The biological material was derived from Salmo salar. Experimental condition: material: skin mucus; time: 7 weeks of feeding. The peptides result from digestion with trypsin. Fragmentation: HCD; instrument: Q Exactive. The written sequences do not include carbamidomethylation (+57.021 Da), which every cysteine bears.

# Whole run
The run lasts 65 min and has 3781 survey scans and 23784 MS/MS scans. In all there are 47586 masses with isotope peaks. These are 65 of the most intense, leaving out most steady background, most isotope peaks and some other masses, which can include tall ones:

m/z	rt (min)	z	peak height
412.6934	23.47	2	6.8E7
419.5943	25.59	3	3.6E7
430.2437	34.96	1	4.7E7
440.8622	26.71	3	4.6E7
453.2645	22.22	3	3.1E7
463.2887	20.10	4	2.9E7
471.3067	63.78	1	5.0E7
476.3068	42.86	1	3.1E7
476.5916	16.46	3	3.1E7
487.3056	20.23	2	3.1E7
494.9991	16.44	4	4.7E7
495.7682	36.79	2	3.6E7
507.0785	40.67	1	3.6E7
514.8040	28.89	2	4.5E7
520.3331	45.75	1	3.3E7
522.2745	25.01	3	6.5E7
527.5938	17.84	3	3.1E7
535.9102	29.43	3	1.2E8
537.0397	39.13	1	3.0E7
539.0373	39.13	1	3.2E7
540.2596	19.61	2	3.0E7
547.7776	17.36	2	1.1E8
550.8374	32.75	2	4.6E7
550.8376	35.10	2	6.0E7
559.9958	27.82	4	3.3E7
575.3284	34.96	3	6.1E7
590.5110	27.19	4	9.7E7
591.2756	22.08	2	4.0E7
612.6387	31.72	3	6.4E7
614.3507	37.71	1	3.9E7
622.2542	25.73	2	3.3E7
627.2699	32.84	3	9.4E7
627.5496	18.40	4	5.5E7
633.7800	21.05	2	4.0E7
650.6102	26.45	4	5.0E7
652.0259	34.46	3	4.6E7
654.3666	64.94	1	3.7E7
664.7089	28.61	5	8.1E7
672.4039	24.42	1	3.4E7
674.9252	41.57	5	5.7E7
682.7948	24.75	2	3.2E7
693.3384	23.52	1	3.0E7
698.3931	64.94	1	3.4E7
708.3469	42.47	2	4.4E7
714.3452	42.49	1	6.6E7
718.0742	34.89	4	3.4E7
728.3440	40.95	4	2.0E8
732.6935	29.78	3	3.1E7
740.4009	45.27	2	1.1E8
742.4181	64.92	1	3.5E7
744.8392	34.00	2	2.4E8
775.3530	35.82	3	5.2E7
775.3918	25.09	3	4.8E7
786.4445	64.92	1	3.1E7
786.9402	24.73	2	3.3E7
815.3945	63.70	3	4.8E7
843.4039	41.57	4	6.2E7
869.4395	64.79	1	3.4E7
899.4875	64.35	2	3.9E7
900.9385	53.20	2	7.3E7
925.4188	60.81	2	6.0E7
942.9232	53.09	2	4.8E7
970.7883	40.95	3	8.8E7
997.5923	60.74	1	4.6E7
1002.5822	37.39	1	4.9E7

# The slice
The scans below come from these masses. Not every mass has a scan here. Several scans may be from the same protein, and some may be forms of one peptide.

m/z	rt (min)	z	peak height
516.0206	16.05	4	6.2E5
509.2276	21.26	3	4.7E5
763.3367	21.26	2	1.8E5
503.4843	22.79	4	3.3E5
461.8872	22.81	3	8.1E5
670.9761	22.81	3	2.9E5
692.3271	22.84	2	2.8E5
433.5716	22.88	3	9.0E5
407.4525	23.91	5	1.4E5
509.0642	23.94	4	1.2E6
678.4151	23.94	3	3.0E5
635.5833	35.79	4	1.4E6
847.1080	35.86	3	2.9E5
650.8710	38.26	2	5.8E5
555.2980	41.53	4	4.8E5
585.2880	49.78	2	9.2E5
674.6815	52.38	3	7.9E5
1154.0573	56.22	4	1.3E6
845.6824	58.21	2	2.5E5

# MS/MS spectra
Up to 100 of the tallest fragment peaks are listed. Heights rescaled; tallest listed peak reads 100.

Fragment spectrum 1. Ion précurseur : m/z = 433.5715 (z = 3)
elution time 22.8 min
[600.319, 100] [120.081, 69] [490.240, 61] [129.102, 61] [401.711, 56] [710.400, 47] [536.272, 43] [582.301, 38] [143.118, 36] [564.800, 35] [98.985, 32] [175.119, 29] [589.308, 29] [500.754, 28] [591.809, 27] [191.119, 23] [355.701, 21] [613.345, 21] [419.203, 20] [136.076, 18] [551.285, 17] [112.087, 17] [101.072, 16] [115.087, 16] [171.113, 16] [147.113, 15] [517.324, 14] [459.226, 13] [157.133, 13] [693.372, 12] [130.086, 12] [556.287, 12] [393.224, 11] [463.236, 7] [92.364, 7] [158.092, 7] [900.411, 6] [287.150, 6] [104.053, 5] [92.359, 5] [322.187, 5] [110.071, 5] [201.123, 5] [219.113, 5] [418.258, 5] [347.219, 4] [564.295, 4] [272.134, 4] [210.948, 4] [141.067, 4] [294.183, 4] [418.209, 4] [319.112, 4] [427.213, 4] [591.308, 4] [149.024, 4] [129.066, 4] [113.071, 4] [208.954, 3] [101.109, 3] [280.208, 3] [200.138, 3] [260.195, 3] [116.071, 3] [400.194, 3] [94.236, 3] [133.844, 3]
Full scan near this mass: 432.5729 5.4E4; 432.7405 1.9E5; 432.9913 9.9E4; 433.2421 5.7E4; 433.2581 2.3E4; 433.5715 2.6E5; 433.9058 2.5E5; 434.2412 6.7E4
Candidates:
#1 VAFRDPYRFK (confidence 0.99)
Labelled peaks: y1 = 147.113, y2 = 294.183, y4 = 613.345, y5 = 710.400, y5++ = 355.701, y8++ = 564.800, y9++ = 600.319, b2 = 171.113, b5 = 589.308, y1-H2O = 129.102, y1-NH3 = 130.086, y5-NH3 = 693.372, y8-NH3++ = 556.287, y9-H2O++ = 591.308, y9-NH3++ = 591.809, a2 = 143.118, int. AF-CO = 191.119, int. AF = 219.113, int. RD = 272.134, int. FRD = 419.203, int. AFRD = 490.240, int. PYRF = 564.295, imm. K = 101.109, imm. R-NH3 = 112.087, imm. F = 120.081, imm. Y = 136.076

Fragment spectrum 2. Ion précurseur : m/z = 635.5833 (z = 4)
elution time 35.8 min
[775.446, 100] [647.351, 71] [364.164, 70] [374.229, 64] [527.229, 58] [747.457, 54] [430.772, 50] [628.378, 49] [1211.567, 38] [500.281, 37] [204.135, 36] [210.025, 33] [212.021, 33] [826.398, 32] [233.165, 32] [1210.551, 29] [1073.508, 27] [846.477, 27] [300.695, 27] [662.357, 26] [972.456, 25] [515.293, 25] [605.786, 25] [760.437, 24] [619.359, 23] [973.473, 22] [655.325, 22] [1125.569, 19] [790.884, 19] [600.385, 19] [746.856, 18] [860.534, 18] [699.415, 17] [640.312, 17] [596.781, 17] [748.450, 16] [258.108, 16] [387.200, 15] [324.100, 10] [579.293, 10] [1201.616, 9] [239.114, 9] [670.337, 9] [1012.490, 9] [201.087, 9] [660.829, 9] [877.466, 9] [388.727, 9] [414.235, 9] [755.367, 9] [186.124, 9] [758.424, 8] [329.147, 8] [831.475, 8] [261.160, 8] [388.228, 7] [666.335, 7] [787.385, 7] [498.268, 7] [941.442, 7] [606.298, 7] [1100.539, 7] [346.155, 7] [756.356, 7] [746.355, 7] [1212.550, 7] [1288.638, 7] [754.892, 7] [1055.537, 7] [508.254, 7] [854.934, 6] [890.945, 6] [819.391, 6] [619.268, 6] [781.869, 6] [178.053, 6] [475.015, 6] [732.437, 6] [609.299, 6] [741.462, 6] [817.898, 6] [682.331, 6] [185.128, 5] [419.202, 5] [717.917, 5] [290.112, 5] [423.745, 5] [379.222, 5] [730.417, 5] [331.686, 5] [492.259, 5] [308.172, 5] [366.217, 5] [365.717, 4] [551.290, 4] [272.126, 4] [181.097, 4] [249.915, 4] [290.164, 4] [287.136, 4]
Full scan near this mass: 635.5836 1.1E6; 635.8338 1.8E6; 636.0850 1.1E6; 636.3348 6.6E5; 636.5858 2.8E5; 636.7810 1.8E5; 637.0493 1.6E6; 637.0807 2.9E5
Candidates:
#1 KRTELFIAAEGIHTGQFIYCGK (confidence 0.99)
Labelled peaks: y2 = 204.135, y3 = 364.164, y4 = 527.229, y5 = 640.312, y6 = 787.385, y8 = 972.456, y9 = 1073.508, y10++ = 605.786, y13++ = 755.367, y14++ = 790.884, y15++ = 826.398, b4 = 515.293, b5 = 628.378, b6 = 775.446, b6++ = 388.228, y2-H2O = 186.124, y3-H2O = 346.155, y10-H2O++ = 596.781, y12-NH3++ = 682.331, y13-H2O++ = 746.355, y14-H2O++ = 781.869, b4-NH3 = 498.268, b6-NH3 = 758.424, b6-H2O++ = 379.222, a5 = 600.385, int. AEG = 258.108, int. AAE = 272.126, int. TGQ = 287.136, int. GIH = 308.172, int. AAEG = 329.147, int. RTE = 387.200, int. RTEL = 500.281

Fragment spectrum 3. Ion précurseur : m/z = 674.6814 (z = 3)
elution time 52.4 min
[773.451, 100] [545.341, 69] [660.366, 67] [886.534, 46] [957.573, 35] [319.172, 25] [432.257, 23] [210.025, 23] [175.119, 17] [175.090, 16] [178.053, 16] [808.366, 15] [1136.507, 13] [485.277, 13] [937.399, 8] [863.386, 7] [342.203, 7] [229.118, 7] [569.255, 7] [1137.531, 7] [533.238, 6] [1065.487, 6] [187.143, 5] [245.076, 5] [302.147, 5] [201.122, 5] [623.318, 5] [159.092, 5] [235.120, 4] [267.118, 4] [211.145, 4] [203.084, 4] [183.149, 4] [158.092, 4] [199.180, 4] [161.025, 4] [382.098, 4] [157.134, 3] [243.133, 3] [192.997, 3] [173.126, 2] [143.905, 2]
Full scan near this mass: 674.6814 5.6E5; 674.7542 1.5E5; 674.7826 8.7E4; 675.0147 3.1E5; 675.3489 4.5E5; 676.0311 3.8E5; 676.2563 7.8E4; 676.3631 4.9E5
Candidates:
#1 AMKGFGTDEQAIIDLLGSR (confidence 0.99)
Labelled peaks: y1 = 175.119, y3 = 319.172, y4 = 432.257, y5 = 545.341, y6 = 660.366, y7 = 773.451, y8 = 886.534, y9 = 957.573, b2 = 203.084, b8 = 808.366, b9 = 937.399, b10++ = 533.238, b11 = 1136.507, y1-NH3 = 158.092, y3-NH3 = 302.147, a2 = 175.090, int. ID-CO = 201.122, int. ID = 229.118, int. DE = 245.076, int. IID = 342.203

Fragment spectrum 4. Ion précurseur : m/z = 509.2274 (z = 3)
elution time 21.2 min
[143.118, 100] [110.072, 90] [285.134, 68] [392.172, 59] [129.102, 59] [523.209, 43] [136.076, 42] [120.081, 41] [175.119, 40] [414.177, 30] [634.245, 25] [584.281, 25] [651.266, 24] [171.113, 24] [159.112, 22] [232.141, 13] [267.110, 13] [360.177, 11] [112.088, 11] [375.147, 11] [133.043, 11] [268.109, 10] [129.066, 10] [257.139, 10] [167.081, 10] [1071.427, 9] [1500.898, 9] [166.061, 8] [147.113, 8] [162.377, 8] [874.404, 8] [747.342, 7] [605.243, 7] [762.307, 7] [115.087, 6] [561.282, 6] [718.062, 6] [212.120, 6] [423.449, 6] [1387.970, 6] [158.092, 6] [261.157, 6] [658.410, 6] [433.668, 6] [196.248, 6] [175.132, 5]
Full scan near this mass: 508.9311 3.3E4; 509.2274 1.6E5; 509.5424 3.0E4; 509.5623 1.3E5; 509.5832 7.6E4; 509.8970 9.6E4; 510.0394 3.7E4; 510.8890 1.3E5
Candidates:
#1 AVFHEYQQMCGR (confidence 0.99)
Labelled peaks: y1 = 175.119, y2 = 232.141, y3 = 392.172, y4 = 523.209, y5 = 651.266, y8 = 1071.427, b2 = 171.113, b5 = 584.281, b6 = 747.342, y1-NH3 = 158.092, y3-NH3 = 375.147, y5-NH3 = 634.245, y6-NH3 = 762.307, a2 = 143.118, int. FH-CO = 257.139, int. HE = 267.110, int. FH = 285.134, int. FHE = 414.177, imm. H = 110.072, imm. R-NH3 = 112.088, imm. F = 120.081, imm. C(cam) = 133.043, imm. Y = 136.076

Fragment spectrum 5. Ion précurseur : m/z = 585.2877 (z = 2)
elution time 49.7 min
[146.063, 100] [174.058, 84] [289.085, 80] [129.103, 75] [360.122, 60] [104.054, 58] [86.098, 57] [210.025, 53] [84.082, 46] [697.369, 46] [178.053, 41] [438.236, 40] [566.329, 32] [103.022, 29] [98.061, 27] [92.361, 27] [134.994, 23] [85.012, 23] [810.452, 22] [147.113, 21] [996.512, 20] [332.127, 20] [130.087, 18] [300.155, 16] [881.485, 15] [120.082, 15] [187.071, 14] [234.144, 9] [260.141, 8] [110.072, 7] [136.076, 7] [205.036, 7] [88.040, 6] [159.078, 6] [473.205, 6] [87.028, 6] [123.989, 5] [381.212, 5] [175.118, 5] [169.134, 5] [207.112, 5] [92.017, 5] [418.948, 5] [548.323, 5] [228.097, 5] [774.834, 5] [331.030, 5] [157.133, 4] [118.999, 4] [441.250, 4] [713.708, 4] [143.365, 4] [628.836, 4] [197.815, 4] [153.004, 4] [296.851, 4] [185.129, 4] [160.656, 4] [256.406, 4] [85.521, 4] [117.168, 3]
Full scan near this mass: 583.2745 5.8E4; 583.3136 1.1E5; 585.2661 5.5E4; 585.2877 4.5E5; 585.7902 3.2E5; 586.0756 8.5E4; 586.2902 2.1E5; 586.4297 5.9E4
Candidates:
#1 (ac)-MDALMKGFSK (confidence 0.99)
Labelled peaks: y1 = 147.113, y2 = 234.144, y3 = 381.212, y4 = 438.236, y5 = 566.329, y6 = 697.369, y7 = 810.452, y8 = 881.485, y8++ = 441.250, y9 = 996.512, b1 = 174.058, b2 = 289.085, b3 = 360.122, b4 = 473.205, y1-H2O = 129.103, y1-NH3 = 130.087, y5-H2O = 548.323, a1 = 146.063, a3 = 332.127, int. AL-CO = 157.133, int. DA-CO = 159.078, int. AL = 185.129, int. DA = 187.071, int. MK = 260.141, int. DAL = 300.155, imm. K-NH3 = 84.082, imm. L/I = 86.098, imm. D = 88.040, imm. M = 104.054, imm. F = 120.082

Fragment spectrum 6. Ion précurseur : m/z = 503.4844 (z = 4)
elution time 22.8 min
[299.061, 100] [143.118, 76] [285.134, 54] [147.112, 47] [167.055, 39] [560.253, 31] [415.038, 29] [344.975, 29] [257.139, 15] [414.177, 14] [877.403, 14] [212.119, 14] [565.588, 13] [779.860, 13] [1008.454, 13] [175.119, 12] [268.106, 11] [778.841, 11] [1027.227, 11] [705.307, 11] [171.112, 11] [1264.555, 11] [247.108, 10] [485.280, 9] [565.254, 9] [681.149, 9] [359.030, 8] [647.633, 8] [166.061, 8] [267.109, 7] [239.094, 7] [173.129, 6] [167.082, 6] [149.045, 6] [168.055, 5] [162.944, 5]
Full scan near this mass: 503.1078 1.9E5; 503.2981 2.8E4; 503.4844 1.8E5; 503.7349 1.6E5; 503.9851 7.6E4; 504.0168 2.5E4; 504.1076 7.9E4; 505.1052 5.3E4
Against scan 4, this peptide measures about 485.25 Da heavier. Shared peaks include that scan's b2. Shifted by that mass: scan 4's y3 to 877.403 (y7 here), y4 to 1008.454 (y8 here).
Candidates:
#1 AVFHEYQQMCGRDLEK (confidence 0.90)
Labelled peaks: y1 = 147.112, y7 = 877.403, y8 = 1008.454, y10 = 1264.555, y12++ = 778.841, y13+++ = 565.254, b2 = 171.112, y9-NH3++ = 560.253, y11-H2O++ = 705.307, a2 = 143.118, int. FHE = 414.177, y13+++ isotope = 565.588

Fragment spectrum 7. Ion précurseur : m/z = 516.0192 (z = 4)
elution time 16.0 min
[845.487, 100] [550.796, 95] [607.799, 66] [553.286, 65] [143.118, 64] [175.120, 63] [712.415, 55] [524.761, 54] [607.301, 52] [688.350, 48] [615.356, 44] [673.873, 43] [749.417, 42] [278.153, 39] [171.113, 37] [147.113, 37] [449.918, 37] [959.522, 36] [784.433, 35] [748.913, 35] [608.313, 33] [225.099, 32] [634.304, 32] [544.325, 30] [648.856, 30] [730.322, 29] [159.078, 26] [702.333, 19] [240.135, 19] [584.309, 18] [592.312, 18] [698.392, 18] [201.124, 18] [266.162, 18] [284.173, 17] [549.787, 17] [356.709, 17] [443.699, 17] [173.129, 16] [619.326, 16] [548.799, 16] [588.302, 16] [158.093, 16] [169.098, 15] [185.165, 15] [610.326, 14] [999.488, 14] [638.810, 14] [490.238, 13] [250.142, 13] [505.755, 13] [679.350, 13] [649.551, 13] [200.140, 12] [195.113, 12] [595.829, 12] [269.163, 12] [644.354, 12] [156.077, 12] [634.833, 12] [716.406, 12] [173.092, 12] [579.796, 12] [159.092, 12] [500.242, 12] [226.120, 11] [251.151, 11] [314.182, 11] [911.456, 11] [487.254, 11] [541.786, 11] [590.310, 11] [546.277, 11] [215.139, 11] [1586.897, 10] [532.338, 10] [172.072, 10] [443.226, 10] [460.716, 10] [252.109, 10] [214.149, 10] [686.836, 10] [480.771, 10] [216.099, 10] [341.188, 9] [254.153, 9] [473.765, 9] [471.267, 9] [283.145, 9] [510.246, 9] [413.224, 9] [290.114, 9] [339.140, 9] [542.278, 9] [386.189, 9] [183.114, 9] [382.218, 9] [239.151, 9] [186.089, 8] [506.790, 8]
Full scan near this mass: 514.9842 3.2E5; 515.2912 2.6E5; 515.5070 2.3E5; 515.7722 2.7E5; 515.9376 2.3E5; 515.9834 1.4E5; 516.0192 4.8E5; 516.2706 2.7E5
Candidates:
#1 ASGNYATVISHNPETKKSR isolated at M+1 (confidence 0.99)
Labelled peaks: y1 = 175.120, y7 = 845.487, y8 = 959.522, y9++ = 548.799, y10++ = 592.312, y11++ = 648.856, y12++ = 698.392, y13++ = 748.913, y14++ = 784.433, b2 = 159.078, b3 = 216.099, y1-NH3 = 158.093, y8-H2O++ = 471.267, y13++ isotope = 749.417

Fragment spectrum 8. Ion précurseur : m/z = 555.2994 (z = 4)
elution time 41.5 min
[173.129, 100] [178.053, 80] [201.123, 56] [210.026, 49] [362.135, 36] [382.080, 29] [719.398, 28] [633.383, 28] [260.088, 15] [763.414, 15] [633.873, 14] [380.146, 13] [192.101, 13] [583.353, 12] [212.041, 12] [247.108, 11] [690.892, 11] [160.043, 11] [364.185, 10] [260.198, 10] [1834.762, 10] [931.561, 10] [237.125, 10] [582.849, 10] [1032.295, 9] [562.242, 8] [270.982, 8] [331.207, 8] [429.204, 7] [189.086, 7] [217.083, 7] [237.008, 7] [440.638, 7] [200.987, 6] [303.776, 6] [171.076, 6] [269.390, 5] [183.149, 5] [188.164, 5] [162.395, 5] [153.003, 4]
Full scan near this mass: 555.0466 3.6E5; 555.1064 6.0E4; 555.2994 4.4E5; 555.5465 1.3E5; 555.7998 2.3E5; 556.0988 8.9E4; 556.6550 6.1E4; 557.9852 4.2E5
Candidates:
#1 SLYTDISGDTSGDYKKLLLK isolated at M+1 (confidence 0.90)
Labelled peaks: y2 = 260.198, y10++ = 582.849, y11++ = 633.383, y12++ = 690.892, y13++ = 719.398, b2 = 201.123, b3 = 364.185, b5-H2O = 562.242, a2 = 173.129, int. SGD = 260.088, int. YTD-H2O = 362.135, int. YTD = 380.146, y10++ isotope = 583.353

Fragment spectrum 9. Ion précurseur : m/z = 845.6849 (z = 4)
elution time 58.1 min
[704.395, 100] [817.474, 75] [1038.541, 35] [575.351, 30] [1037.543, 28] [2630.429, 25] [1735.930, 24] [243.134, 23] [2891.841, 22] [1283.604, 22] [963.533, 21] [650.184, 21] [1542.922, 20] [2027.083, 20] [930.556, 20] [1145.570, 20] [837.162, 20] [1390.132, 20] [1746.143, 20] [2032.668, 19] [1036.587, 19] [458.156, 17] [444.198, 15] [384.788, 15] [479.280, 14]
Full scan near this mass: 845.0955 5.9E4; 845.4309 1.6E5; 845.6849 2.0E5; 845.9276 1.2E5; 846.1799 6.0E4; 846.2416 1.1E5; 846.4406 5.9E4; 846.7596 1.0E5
Candidates:
#1 TPSQLDAYELKEAIKGAGTDEACLIEILSSR isolated at M+1 (confidence 0.60)
Labelled peaks: y5 = 575.351, y6 = 704.395, y7 = 817.474, y8 = 930.556

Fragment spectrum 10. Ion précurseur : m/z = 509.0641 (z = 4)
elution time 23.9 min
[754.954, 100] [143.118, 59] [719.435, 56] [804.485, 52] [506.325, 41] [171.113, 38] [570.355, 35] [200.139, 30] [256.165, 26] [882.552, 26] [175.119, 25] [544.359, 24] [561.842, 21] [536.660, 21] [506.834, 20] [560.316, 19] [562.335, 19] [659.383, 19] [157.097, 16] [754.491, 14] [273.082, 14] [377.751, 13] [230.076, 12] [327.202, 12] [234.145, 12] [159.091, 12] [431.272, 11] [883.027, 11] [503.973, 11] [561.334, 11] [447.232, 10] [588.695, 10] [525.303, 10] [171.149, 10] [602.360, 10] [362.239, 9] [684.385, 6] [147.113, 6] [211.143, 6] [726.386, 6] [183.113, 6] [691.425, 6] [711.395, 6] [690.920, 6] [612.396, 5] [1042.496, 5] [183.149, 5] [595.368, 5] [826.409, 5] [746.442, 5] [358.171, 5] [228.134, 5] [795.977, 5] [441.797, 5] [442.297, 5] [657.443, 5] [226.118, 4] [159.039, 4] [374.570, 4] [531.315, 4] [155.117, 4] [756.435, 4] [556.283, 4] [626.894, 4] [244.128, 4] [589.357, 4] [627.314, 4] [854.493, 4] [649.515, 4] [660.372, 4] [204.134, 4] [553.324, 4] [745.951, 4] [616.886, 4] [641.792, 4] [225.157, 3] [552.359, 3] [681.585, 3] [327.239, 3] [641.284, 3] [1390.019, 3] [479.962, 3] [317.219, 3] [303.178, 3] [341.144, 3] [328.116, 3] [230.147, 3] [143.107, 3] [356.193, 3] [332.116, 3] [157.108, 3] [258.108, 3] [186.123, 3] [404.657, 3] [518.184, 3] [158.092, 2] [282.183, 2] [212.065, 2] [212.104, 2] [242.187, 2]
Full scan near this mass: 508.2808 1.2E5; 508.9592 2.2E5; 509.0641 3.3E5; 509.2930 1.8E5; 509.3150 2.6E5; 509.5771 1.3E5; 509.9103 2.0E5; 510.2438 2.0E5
Candidates:
#1 AVVGVVAGGGRIDKPILKAGR (confidence 0.99)
Labelled peaks: y1 = 175.119, y3 = 303.178, y4 = 431.272, y5 = 544.359, y6 = 657.443, y7 = 754.491, y7++ = 377.751, y8++ = 441.797, y13++ = 690.920, y14++ = 719.435, y14+++ = 479.962, y15++ = 754.954, y16++ = 804.485, y16+++ = 536.660, y18+++ = 588.695, b2 = 171.113, b4 = 327.202, y1-H2O = 157.108, y1-NH3 = 158.092, y15-H2O++ = 745.951, y15-NH3++ = 746.442, y16-NH3++ = 795.977, a2 = 143.118, a3 = 242.187, int. VG = 157.097, int. PI-CO = 183.149, int. KA = 200.139, int. PI = 211.143, int. VAG = 228.134, int. DK = 244.128, int. VVG = 256.165, y8++ isotope = 442.297, y13++ isotope = 691.425

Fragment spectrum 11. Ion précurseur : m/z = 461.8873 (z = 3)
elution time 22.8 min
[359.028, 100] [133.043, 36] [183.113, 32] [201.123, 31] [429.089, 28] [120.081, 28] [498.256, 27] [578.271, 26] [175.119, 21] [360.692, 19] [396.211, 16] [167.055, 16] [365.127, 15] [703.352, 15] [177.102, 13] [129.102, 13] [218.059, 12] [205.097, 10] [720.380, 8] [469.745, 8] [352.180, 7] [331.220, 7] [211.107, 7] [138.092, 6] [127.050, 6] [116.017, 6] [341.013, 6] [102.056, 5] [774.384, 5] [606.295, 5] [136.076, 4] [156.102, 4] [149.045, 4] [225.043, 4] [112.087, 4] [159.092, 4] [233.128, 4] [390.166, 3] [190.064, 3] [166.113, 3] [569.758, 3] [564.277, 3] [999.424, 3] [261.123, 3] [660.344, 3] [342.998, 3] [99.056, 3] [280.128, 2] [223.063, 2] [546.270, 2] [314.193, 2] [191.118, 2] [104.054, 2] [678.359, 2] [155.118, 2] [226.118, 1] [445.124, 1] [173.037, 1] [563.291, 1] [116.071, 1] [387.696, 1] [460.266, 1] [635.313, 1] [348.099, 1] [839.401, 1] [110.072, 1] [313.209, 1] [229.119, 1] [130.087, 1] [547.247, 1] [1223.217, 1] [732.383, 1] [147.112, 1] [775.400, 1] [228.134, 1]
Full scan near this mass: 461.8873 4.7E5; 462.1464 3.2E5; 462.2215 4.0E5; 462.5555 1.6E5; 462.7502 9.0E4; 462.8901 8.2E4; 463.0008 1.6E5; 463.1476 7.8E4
Candidates:
#1 EVCGFAPYERR (confidence 0.99)
Labelled peaks: y1 = 175.119, y2 = 331.220, y2++ = 166.113, y3 = 460.266, y5 = 720.380, y5++ = 360.692, y6++ = 396.211, y7++ = 469.745, y8++ = 498.256, y9++ = 578.271, b2 = 229.119, y2-H2O = 313.209, y2-NH3 = 314.193, y4-NH3 = 606.295, y5-NH3 = 703.352, y5-NH3++ = 352.180, y6-NH3 = 774.384, y6-NH3++ = 387.696, y9-NH3++ = 569.758, b2-H2O = 211.107, a1 = 102.056, a2 = 201.123, int. CGF = 365.127, int. PYE = 390.166, int. PYER = 546.270, imm. R-NH3 = 112.087, imm. F = 120.081, imm. C(cam) = 133.043, imm. Y = 136.076

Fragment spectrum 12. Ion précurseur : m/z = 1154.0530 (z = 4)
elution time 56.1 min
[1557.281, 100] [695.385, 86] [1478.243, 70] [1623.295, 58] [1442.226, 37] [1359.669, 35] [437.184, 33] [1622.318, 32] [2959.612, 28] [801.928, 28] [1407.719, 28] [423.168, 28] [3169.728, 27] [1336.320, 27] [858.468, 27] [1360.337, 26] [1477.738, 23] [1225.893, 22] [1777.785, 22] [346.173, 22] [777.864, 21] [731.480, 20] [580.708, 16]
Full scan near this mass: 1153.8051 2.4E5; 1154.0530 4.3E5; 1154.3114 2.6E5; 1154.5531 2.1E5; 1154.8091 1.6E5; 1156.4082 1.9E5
Candidates: not identified

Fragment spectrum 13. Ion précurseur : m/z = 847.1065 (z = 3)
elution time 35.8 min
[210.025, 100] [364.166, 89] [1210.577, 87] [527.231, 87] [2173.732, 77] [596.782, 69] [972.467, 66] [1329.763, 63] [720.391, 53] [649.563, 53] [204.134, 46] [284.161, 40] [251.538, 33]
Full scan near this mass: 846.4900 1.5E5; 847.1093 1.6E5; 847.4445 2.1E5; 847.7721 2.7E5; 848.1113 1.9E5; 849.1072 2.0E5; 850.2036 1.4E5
The same neutral mass as scan 2, at another charge and at about the same time. Recurring here: that scan's y2, y3, y4 and y8.
Candidates:
#1 KRTELFIAAEGIHTGQFIYCGK (confidence 0.60)
Labelled peaks: y2 = 204.134, y3 = 364.166, y4 = 527.231, y8 = 972.467, y10 = 1210.577, b12 = 1329.763, y10-H2O++ = 596.782

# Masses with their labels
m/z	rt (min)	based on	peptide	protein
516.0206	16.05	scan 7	ASGNYATVISHNPETKKSR isolated at M+1	RL8
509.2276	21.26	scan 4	AVFHEYQQMCGR	ANX11
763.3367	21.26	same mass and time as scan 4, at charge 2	AVFHEYQQMCGR	ANX11
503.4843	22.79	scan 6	AVFHEYQQMCGRDLEK	ANX11
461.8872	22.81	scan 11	EVCGFAPYERR	RL36
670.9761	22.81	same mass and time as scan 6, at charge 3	AVFHEYQQMCGRDLEK	ANX11
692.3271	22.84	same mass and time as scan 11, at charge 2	EVCGFAPYERR	RL36
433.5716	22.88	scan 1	VAFRDPYRFK	RL8
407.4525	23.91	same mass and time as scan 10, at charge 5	AVVGVVAGGGRIDKPILKAGR	RL8
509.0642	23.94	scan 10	AVVGVVAGGGRIDKPILKAGR	RL8
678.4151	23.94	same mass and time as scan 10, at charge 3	AVVGVVAGGGRIDKPILKAGR	RL8
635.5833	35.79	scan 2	KRTELFIAAEGIHTGQFIYCGK	RL8
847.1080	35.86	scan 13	KRTELFIAAEGIHTGQFIYCGK (uncertain)	RL8, if the peptide is right
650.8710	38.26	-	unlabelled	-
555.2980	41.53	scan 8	SLYTDISGDTSGDYKKLLLK isolated at M+1	ANX11
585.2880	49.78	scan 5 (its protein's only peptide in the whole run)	(ac)-MDALMKGFSK	Alpha-synuclein-like isoform X1 (A0A1S3LTI2) (rests on one peptide)
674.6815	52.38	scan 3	AMKGFGTDEQAIIDLLGSR	ANX11
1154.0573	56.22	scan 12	unlabelled	-
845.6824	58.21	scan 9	TPSQLDAYELKEAIKGAGTDEACLIEILSSR isolated at M+1 (uncertain)	ANX11, if the peptide is right

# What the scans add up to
- Scans 1, 2, 7 and 10: 4 peptides of Large ribosomal subunit protein uL2 (RL8, C0H748). These scans cover residues 61-92, 129-147 and 164-184 of its 257 residues. Scan 13 may belong here too.
- Scans 3, 4, 6 and 8: 4 peptides of Annexin (ANX11, B5X1W5). These scans cover residues 261-279, 442-457 and 529-548 of its 554 residues. Scan 9 may belong here too.